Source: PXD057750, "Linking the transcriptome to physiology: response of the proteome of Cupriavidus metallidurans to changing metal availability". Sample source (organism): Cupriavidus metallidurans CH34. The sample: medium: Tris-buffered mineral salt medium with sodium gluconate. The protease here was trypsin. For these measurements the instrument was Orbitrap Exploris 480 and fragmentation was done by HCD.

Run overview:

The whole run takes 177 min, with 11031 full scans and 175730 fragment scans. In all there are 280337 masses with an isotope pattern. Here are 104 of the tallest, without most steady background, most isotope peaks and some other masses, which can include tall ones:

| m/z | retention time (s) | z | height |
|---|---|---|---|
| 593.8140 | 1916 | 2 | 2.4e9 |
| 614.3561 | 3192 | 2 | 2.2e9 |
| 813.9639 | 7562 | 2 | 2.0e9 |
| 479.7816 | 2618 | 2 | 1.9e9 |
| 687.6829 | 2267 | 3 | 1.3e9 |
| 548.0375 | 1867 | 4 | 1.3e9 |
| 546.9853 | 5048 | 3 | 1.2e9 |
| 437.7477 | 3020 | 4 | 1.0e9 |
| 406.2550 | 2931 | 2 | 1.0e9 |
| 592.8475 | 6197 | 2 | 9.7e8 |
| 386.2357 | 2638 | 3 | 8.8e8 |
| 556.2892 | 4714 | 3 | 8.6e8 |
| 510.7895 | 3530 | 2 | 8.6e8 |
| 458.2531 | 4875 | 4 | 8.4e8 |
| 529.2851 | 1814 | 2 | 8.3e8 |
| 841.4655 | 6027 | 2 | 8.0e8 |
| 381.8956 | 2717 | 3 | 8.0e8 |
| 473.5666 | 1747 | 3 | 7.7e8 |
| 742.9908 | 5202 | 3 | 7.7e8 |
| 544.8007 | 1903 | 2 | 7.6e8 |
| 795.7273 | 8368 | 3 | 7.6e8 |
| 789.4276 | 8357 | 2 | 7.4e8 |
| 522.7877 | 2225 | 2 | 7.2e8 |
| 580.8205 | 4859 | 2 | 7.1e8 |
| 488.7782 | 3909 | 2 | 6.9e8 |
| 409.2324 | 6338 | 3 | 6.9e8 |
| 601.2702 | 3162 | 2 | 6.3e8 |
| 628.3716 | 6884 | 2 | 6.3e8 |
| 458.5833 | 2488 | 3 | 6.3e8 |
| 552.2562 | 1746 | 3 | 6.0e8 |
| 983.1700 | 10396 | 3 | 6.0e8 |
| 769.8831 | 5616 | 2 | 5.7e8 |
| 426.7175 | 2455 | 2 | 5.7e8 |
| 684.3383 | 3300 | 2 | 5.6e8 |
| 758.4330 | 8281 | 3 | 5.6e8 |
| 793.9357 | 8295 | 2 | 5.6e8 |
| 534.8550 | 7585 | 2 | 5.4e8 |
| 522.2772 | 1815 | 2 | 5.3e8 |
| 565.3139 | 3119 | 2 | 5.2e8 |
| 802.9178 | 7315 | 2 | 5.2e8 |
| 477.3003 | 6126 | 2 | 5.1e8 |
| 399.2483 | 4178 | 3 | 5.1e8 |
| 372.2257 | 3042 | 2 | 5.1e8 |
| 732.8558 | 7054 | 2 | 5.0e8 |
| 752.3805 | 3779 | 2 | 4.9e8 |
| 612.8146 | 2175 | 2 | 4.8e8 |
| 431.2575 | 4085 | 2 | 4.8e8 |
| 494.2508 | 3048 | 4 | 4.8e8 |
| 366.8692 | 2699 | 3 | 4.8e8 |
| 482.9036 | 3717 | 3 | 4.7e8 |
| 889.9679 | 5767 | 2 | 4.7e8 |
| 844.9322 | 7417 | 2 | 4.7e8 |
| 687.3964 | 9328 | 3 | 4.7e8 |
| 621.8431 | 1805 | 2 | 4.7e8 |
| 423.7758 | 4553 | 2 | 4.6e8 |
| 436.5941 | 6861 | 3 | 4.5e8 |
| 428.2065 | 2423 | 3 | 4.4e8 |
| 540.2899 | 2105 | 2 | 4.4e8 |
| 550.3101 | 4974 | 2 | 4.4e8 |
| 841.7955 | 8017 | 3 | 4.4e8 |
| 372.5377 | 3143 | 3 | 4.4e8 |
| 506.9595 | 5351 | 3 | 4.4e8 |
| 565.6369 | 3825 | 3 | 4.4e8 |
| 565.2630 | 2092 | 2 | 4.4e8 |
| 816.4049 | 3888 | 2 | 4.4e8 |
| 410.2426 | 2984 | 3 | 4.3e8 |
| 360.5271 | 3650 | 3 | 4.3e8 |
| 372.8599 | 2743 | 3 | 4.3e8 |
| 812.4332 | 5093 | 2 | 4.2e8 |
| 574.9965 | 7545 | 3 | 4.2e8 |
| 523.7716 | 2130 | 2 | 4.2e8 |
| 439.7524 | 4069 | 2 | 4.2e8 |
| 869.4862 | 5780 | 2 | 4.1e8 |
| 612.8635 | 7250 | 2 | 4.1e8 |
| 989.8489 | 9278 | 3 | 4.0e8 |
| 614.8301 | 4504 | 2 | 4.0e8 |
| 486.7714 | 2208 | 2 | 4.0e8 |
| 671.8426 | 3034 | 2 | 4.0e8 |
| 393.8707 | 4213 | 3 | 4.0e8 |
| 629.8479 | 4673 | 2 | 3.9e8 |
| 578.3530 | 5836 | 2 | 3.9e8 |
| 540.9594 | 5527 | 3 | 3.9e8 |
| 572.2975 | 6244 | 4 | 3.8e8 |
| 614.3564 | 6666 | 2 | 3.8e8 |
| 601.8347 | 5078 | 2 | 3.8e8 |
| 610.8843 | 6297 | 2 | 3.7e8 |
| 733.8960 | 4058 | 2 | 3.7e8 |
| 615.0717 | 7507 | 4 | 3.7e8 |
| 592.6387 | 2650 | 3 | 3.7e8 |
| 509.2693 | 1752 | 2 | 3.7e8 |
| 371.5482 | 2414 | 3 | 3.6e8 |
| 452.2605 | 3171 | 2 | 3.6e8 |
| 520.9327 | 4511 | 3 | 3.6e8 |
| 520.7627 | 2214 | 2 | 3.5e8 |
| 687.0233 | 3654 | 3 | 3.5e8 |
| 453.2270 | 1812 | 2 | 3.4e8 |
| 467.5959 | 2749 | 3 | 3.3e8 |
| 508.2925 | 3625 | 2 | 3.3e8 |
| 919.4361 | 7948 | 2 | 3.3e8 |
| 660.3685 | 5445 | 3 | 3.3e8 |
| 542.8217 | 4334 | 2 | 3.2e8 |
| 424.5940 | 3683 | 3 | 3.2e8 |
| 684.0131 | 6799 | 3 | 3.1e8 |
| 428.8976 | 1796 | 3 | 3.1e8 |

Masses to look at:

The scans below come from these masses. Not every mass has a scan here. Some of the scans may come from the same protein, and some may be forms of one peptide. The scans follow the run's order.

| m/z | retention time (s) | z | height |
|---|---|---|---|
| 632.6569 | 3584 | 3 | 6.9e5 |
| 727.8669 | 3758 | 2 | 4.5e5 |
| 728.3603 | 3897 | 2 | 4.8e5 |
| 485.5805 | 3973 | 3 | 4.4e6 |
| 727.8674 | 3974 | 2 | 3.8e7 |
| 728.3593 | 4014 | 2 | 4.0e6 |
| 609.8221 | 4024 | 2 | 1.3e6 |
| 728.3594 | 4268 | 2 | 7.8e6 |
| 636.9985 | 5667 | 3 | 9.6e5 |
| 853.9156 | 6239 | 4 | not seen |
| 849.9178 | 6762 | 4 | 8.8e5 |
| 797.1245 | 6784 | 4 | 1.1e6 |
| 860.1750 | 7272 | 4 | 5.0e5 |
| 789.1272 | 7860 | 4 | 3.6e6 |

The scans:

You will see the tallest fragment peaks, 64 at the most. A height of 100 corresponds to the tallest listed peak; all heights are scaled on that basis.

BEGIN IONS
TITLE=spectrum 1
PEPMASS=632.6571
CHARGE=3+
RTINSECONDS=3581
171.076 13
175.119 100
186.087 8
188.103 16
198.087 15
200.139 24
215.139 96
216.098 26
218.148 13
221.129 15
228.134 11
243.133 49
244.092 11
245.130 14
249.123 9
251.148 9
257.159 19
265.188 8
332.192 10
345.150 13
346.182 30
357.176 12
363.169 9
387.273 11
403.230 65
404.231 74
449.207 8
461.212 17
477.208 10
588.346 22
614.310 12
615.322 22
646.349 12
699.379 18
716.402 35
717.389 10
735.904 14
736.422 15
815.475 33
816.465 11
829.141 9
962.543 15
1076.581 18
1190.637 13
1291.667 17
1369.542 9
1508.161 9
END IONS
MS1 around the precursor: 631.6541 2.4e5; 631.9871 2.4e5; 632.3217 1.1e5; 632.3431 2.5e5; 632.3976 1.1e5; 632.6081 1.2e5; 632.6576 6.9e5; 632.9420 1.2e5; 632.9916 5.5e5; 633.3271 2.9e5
Hits:
  LENTFTNNFVQK[Carbamidomethyl]ANAK	high, 90%
Protein: ABC-type transporter, periplasmic component (Rmet_2122, Q1LLH5)
Fragment ions:
186.09  AN internal
188.10  NT-28 internal
198.09  NT-18 internal
200.14  y2-18
215.14  a2
216.10  NT internal
218.15  y2
221.13  TF-28 internal
228.13  VQ internal
243.13  b2
244.09  EN internal
249.12  TF internal
257.16  K[Carbamidomethyl]A internal
332.19  y3
357.18  b3
403.23  y4
477.21  FTNN internal
588.35  y5
646.35  y11^2
699.38  y6-17
716.40  y6
815.48  y7
962.54  y8
1076.58  y9
1190.64  y10
1291.67  y11

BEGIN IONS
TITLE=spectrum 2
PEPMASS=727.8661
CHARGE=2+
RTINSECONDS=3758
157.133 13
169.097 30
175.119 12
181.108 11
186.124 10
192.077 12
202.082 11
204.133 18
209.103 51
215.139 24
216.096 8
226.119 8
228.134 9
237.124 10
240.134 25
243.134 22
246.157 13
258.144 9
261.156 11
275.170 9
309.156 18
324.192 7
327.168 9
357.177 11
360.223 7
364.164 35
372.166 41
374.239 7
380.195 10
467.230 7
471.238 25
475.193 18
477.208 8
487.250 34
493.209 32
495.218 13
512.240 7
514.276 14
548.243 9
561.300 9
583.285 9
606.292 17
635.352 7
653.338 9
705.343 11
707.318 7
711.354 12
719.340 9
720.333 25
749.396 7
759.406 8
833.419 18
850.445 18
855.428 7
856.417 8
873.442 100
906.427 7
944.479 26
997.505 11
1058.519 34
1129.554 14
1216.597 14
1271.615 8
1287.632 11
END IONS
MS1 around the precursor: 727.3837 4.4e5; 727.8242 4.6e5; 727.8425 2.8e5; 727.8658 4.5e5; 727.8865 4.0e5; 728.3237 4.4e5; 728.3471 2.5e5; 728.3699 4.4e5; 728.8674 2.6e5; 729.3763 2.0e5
Compared with scan 1, the neutral mass is about 441.23 Da lighter. Shared peaks include scan 1's b2 and b3. Moved by the same mass: scan 1's y6 to 275.17 (y2 here), y7 to 374.24 (y3 here), y9 to 635.35 (y5 here), y10 to 749.40 (y6 here), y11 to 850.45 (y7 here).
Hits:
  LENTFTNNFVQK	high, 90%
Protein: ABC-type transporter, periplasmic component (Rmet_2122, Q1LLH5)
Fragment ions:
215.14  a2
243.13  b2
258.14  y2-17
275.17  y2
357.18  b3
374.24  y3
635.35  y5
749.40  y6
833.42  y7-17
850.45  y7
997.51  y8

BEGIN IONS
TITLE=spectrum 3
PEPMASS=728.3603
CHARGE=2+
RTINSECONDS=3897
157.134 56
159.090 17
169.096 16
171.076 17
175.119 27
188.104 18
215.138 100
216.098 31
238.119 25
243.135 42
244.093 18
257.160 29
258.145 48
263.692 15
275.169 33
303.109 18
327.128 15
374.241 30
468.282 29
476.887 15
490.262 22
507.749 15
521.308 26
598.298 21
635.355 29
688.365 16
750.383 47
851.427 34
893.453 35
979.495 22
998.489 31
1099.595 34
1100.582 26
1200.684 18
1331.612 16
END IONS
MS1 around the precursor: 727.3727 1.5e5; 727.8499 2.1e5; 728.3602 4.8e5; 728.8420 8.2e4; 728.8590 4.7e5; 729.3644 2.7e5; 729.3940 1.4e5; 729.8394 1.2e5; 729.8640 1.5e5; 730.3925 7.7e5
Against scan 2, the neutral mass is about 0.99 Da heavier. Shared peaks include scan 2's b2, y2, y3 and y5. Shifted by that mass: scan 2's y6 to 750.38, y7 to 851.43, y8 to 998.49.
Hits:
  LENTFTN[Deamidated]NFVQK	high, 90%
  LENTFTNN[Deamidated]FVQK	very low, 10%
The site of the modification is ambiguous.
Protein: ABC-type transporter, periplasmic component (Rmet_2122, Q1LLH5)
Fragment ions, taking the likeliest candidate:
188.10  NT-28 internal
215.14  a2
216.10  NT internal
243.14  b2
244.09  EN internal
257.16  y2-18
258.15  y2-17
275.17  y2
374.24  y3
521.31  y4
598.30  y10-18^2
635.36  y5
750.38  y6
851.43  y7
998.49  y8

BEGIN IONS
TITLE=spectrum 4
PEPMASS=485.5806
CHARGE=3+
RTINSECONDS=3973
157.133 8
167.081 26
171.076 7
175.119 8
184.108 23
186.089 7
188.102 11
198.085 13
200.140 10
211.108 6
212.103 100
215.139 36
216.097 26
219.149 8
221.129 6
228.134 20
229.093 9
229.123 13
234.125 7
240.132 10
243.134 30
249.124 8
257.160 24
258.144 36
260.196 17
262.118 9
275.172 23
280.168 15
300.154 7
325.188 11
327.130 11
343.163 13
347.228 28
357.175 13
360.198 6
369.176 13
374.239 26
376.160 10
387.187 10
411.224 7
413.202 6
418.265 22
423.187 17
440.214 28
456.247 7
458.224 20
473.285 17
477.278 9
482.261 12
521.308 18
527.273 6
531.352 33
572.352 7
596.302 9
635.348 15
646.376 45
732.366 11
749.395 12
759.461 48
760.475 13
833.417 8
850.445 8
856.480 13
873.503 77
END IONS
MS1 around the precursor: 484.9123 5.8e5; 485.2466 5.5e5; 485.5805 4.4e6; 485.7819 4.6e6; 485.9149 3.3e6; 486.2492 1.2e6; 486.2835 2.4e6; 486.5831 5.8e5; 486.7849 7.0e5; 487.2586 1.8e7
Same neutral mass as scan 2, in a different charge state, but 4 min later. Recurring here: that scan's b2, b3, y2, y3, y5, y6 and y7.
Hits:
  LENTFTNNFVQK	very high, 99%
Protein: ABC-type transporter, periplasmic component (Rmet_2122, Q1LLH5)
Fragment ions:
215.14  a2
243.13  b2
257.16  y2-18
258.14  y2-17
275.17  y2
357.18  b3
374.24  y3
376.16  NNF internal
440.21  b4-18
458.22  b4
521.31  y4
635.35  y5
732.37  y6-17
749.40  y6
833.42  y7-17
850.45  y7

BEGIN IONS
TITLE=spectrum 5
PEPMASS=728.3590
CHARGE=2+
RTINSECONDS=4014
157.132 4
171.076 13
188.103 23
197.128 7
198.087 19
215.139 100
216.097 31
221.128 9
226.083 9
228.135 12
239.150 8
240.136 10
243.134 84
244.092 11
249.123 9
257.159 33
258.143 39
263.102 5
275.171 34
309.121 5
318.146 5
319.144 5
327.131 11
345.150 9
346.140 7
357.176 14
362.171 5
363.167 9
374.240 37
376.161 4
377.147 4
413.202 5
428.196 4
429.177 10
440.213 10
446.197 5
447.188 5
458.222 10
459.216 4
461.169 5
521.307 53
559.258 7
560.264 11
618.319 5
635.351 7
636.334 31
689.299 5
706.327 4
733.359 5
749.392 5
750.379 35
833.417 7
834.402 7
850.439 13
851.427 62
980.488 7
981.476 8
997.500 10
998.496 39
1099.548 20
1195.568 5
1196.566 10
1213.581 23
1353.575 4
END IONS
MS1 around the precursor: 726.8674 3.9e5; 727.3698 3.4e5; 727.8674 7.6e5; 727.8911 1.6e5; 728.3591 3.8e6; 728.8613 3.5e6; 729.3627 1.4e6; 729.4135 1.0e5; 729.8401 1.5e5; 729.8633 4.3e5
The same precursor as scan 3, but 2 min later. A modification may sit on another residue here, which would move the fragments between the two sites. Recurring here: that scan's b2, y2, y3, y4, y6, y7 and y8.
Hits:
  LENTFTNN[Deamidated]FVQK	moderate, 80%
  LENTFTN[Deamidated]NFVQK	very low, 15%
The site of the modification is ambiguous.
Protein: ABC-type transporter, periplasmic component (Rmet_2122, Q1LLH5)
Fragment ions, taking the likeliest candidate:
188.10  NT-28 internal
198.09  NT-18 internal
215.14  a2
216.10  NT internal
221.13  TF-28 internal
226.08  EN-18 internal
228.14  VQ internal
243.13  b2
244.09  EN internal
249.12  TF internal
257.16  y2-18
258.14  y2-17
263.10  N[Deamidated]F internal
275.17  y2
357.18  b3
362.17  N[Deamidated]FV internal
363.17  NTF internal
374.24  y3
377.15  NN[Deamidated]F internal
440.21  b4-18
458.22  b4
521.31  y4
636.33  y5
733.36  y6-17
750.38  y6
833.42  y7-18
834.40  y7-17
851.43  y7
980.49  y8-18
981.48  y8-17
998.50  y8
1099.55  y9
1195.57  y10-18
1196.57  y10-17
1213.58  y10

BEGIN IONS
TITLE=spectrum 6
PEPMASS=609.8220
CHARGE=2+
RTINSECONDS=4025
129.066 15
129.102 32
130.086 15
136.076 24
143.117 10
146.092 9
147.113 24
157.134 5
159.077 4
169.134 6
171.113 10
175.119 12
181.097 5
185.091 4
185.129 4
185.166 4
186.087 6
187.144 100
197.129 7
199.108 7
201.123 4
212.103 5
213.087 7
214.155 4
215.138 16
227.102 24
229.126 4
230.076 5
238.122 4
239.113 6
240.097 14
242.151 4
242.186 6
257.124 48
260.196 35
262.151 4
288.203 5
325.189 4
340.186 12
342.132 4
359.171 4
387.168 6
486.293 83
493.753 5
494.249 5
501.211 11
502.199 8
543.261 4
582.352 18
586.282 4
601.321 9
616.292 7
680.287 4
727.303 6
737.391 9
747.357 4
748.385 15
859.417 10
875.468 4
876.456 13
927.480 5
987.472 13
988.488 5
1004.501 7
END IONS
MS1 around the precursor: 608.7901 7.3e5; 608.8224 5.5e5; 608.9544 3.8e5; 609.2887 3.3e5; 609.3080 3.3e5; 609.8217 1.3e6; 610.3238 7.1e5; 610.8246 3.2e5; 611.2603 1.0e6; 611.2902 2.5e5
Hits:
  TLQQFDPELK	very high, 99%
Protein: ABC-type transporter, periplasmic component (Rmet_2122, Q1LLH5)
Fragment ions:
129.10  y1-18
130.09  y1-17
147.11  y1
185.09  DP-28 internal
187.14  a2
197.13  b2-18
199.11  PE-28 internal
213.09  DP internal
214.16  LQ-28 internal
215.14  b2
227.10  PE internal
242.15  LQ internal
242.19  y2-18
257.12  QQ internal
260.20  y2
325.19  b3-18
340.19  PEL internal
342.13  DPE internal
486.29  y4
493.75  y8-18^2
494.25  y8-17^2
601.32  y5
748.39  y6
859.42  y7-17
876.46  y7
987.47  y8-17
1004.50  y8

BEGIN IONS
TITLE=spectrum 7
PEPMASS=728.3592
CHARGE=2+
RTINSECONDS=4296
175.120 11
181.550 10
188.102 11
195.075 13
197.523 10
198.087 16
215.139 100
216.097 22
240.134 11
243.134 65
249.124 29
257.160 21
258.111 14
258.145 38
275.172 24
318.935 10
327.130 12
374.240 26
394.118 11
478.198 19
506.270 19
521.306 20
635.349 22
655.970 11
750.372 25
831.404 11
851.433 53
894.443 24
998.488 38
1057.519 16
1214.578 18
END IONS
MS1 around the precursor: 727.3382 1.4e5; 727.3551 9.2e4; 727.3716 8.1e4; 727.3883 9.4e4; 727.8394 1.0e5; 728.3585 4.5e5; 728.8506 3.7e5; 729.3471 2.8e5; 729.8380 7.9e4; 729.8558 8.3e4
Same precursor as scan 3, but 7 min later. The peaks in common include that scan's b2, y2, y3, y4, y5, y6, y7 and y8.
Hits:
  LENTFTN[Deamidated]NFVQK	high, 90%
  LENTFTNN[Deamidated]FVQK	very low, 5%
The site of the modification is ambiguous.
Protein: ABC-type transporter, periplasmic component (Rmet_2122, Q1LLH5)
Fragment ions, taking the likeliest candidate:
188.10  NT-28 internal
198.09  NT-18 internal
215.14  a2
216.10  NT internal
243.13  b2
249.12  TF internal
257.16  y2-18
258.15  y2-17
275.17  y2
374.24  y3
521.31  y4
635.35  y5
750.37  y6
851.43  y7
998.49  y8

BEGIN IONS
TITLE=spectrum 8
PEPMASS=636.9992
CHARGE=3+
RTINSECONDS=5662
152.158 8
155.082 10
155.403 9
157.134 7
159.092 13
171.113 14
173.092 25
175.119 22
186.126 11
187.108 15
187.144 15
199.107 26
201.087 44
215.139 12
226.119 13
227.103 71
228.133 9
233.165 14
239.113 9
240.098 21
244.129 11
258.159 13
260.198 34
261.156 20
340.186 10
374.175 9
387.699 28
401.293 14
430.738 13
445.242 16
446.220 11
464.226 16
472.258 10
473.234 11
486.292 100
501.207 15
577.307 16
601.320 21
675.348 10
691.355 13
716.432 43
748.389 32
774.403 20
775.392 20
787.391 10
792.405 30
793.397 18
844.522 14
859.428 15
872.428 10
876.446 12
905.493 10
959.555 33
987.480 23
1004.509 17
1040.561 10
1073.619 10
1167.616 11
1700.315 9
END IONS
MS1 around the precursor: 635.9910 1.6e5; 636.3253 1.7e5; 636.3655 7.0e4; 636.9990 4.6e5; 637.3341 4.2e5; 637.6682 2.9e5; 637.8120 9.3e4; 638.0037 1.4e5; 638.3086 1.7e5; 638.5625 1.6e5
Against scan 6, the neutral mass is about 690.35 Da heavier. The peaks in common include scan 6's y2, y4, y5, y6, y7 and y8. Shifted by that mass: that scan's b2 to 905.49 (b9 here).
Hits:
  GPHTALNTLQQFDPELK	very high, 99%
Protein: ABC-type transporter, periplasmic component (Rmet_2122, Q1LLH5)
Fragment ions:
155.08  b2
260.20  y2
340.19  PEL internal
387.70  b8-18^2
446.22  b5-18
464.23  b5
486.29  y4
577.31  b6
601.32  y5
691.36  b7
748.39  y6
792.41  b8
859.43  y7-17
876.45  y7
905.49  b9
987.48  y8-17
1004.51  y8

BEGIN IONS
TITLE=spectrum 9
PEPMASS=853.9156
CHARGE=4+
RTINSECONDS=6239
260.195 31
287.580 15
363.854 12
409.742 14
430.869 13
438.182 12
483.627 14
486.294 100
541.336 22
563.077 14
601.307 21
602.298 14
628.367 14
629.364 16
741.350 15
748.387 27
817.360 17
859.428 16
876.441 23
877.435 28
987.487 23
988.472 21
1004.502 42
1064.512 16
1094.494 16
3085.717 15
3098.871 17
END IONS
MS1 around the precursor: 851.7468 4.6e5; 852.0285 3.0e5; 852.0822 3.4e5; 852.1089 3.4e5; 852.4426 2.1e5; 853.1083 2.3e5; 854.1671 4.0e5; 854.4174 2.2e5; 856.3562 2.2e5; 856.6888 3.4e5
Relative to scan 8, the neutral mass is about 1503.66 Da heavier. Shared peaks include that scan's y2, y4, y5, y6, y7 and y8.
Hits:
  VKEAISPDGM[Oxidation]M[Oxidation]PTDGPHTALNTLQQFDPELK	high, 90%
Protein: ABC-type transporter, periplasmic component (Rmet_2122, Q1LLH5)
Fragment ions:
260.20  y2
486.29  y4
541.34  b5
601.31  y5
628.37  b6
748.39  y6
859.43  y7-17
876.44  y7
987.49  y8-17
1004.50  y8

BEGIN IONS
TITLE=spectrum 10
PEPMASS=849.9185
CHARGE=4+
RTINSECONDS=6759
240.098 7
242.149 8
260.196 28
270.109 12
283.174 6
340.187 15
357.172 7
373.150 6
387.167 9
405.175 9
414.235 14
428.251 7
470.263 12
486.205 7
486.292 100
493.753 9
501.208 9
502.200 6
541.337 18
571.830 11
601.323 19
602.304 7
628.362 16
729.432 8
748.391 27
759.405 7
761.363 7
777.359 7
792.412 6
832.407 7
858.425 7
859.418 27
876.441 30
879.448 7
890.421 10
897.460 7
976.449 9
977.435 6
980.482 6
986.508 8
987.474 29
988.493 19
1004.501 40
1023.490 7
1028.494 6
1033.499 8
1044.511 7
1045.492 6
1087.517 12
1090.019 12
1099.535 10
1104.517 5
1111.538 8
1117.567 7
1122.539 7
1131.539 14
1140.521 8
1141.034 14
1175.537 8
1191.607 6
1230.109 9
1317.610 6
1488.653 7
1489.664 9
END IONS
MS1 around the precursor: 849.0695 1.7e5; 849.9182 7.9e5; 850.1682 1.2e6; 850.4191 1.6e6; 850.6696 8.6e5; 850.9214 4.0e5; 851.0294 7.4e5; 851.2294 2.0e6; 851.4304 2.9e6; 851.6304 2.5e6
Against scan 9, the neutral mass is about 15.99 Da lighter. Shared peaks include that scan's b5, b6, y2, y4, y6, y7 and y8.
Hits:
  VKEAISPDGMM[Oxidation]PTDGPHTALNTLQQFDPELK	low, 55%
  VKEAISPDGM[Oxidation]MPTDGPHTALNTLQQFDPELK	low, 45%
The site of the modification is ambiguous.
Protein: ABC-type transporter, periplasmic component (Rmet_2122, Q1LLH5)
Fragment ions, taking the likeliest candidate:
242.15  LQ internal
260.20  y2
270.11  PDG internal
340.19  b3-17
428.25  b4
486.29  y4
493.75  y8-18^2
541.34  b5
601.32  y5
628.36  b6
748.39  y6
858.43  y7-18
859.42  y7-17
876.44  y7
879.45  b9-18
890.42  b17^2
897.46  b9
976.45  b19^2
986.51  y8-18
987.47  y8-17
1004.50  y8
1028.49  b10
1090.02  b21^2
1111.54  y20^2
1117.57  y9
1131.54  b22-18^2
1140.52  b22^2
1175.54  b11
1488.65  b14
1489.66  b14 13C

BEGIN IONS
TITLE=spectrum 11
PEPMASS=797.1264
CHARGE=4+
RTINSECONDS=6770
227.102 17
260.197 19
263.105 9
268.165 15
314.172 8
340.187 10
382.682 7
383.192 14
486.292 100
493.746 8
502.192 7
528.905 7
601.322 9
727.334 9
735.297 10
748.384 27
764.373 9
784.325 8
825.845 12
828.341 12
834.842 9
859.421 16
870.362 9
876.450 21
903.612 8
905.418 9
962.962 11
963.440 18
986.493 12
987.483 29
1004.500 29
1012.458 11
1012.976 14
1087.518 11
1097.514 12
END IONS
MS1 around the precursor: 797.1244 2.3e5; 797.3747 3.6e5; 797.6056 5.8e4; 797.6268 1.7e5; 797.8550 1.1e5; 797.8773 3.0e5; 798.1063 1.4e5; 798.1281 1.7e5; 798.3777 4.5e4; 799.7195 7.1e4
Compared with scan 9, this peptide measures about 227.16 Da lighter. Recurring here: scan 9's y2, y4, y5, y6, y7 and y8. Moved by the same mass: that scan's b5 to 314.17 (b3 here).
Hits:
  EAISPDGM[Oxidation]M[Oxidation]PTDGPHTALNTLQQFDPELK	high, 90%
Protein: ABC-type transporter, periplasmic component (Rmet_2122, Q1LLH5)
Fragment ions:
227.10  PE internal
260.20  y2
263.11  FD internal
314.17  b3
340.19  PEL internal
383.19  b4-18
486.29  y4
493.75  y8-18^2
601.32  y5
748.38  y6
859.42  y7-17
876.45  y7
986.49  y8-18
987.48  y8-17
1004.50  y8

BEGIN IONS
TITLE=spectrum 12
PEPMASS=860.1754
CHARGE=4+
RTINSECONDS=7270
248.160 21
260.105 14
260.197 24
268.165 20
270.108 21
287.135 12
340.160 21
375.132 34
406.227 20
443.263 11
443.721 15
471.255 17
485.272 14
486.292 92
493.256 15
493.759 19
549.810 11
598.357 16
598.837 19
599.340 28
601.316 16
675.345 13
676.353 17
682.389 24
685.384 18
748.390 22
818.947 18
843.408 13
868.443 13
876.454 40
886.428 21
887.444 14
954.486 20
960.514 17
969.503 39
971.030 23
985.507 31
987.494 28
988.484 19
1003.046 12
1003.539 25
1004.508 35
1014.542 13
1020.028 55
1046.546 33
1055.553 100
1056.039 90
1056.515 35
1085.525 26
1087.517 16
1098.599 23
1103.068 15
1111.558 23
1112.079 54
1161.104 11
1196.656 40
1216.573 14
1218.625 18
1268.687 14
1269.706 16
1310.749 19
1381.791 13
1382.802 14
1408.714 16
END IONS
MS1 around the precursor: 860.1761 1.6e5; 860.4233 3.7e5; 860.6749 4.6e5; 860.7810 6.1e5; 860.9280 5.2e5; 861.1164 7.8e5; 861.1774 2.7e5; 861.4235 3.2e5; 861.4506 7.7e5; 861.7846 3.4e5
Hits:
  VK[Carbamidomethyl]EAISPDGMMPTDGPHTALNTLQQFDPELK	very low, 30%
  [Carbamidomethyl]-VKEAISPDGMMPTDGPHTALNTLQQFDPELK	very low, 5%
The site of the modification is ambiguous.
Protein: ABC-type transporter, periplasmic component (Rmet_2122, Q1LLH5), if the peptide is right
Fragment ions, taking the likeliest candidate:
260.20  y2
268.17  b2-17
270.11  PDG internal
471.26  TLQQ internal
485.27  b4
486.29  y4
493.76  y8-18^2
598.36  b5
601.32  y5
675.35  y18^3
685.38  b6
748.39  y6
876.45  y7
954.49  b9
987.49  y8-17
1004.51  y8
1085.53  b10
1111.56  y20^2
1216.57  b11
1218.63  y10

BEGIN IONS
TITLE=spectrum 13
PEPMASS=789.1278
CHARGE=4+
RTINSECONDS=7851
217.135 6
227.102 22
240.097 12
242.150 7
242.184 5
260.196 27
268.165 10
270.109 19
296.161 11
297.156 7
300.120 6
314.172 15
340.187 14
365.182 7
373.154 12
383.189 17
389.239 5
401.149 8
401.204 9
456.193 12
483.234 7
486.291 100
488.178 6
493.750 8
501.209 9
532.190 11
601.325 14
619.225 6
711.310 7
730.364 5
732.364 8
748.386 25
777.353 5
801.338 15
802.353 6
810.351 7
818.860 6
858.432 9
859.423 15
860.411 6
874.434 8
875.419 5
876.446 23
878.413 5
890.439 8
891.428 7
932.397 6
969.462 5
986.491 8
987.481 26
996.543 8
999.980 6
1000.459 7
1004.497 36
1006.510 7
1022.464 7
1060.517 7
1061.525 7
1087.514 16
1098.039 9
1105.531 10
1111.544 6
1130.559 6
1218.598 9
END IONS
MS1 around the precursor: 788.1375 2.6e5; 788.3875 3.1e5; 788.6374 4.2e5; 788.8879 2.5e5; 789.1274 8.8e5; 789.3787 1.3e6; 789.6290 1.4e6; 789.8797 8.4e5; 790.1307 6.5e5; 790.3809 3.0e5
Relative to scan 11, the neutral mass is about 31.99 Da lighter. The peaks in common include scan 11's b3, y2, y4, y5, y6, y7 and y8.
Hits:
  EAISPDGMMPTDGPHTALNTLQQFDPELK	high, 90%
Protein: ABC-type transporter, periplasmic component (Rmet_2122, Q1LLH5)
Fragment ions:
227.10  PE internal
242.15  LQ internal
242.18  y2-18
260.20  y2
270.11  PDG internal
296.16  b3-18
300.12  SPD internal
314.17  b3
340.19  PEL internal
383.19  b4-18
389.24  y3
401.15  PDGM internal
401.20  b4
486.29  y4
493.75  y8-18^2
532.19  PDGMM internal
601.33  y5
730.36  y6-18
748.39  y6
801.34  b8
810.35  b16-18^2
858.43  y7-18
859.42  y7-17
876.45  y7
932.40  b9
986.49  y8-18
987.48  y8-17
1004.50  y8
1111.54  y20^2

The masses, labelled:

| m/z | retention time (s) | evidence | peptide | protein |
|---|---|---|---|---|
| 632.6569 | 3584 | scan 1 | LENTFTNNFVQK[Carbamidomethyl]ANAK | ABC-type transporter, periplasmic component (Q1LLH5) |
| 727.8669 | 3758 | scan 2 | LENTFTNNFVQK | ABC-type transporter, periplasmic component (Q1LLH5) |
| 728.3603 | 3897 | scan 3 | LENTFTN[Deamidated]NFVQK (site uncertain) | ABC-type transporter, periplasmic component (Q1LLH5) |
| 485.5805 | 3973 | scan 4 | LENTFTNNFVQK | ABC-type transporter, periplasmic component (Q1LLH5) |
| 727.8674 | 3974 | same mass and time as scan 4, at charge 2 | LENTFTNNFVQK | ABC-type transporter, periplasmic component (Q1LLH5) |
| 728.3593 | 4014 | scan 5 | LENTFTNN[Deamidated]FVQK (site uncertain) | ABC-type transporter, periplasmic component (Q1LLH5) |
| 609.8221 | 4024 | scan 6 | TLQQFDPELK | ABC-type transporter, periplasmic component (Q1LLH5) |
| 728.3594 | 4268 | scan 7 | LENTFTN[Deamidated]NFVQK (site uncertain) | ABC-type transporter, periplasmic component (Q1LLH5) |
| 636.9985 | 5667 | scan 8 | GPHTALNTLQQFDPELK | ABC-type transporter, periplasmic component (Q1LLH5) |
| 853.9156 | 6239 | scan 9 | VKEAISPDGM[Oxidation]M[Oxidation]PTDGPHTALNTLQQFDPELK | ABC-type transporter, periplasmic component (Q1LLH5) |
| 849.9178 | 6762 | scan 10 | VKEAISPDGMM[Oxidation]PTDGPHTALNTLQQFDPELK (site uncertain) | ABC-type transporter, periplasmic component (Q1LLH5) |
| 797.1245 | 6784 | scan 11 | EAISPDGM[Oxidation]M[Oxidation]PTDGPHTALNTLQQFDPELK | ABC-type transporter, periplasmic component (Q1LLH5) |
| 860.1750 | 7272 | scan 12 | VK[Carbamidomethyl]EAISPDGMMPTDGPHTALNTLQQFDPELK (only a guess) | ABC-type transporter, periplasmic component (Q1LLH5), if the peptide is right |
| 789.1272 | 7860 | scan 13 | EAISPDGMMPTDGPHTALNTLQQFDPELK | ABC-type transporter, periplasmic component (Q1LLH5) |

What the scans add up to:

- Scans 1, 2, 3, 4, 5, 6, 7, 8, 9, 10, 11 and 13: 6 peptides of ABC-type transporter, periplasmic component (Rmet_2122, Q1LLH5). These scans cover residues 294-324 and 330-345 of its 347 residues. Scan 12 may belong here too.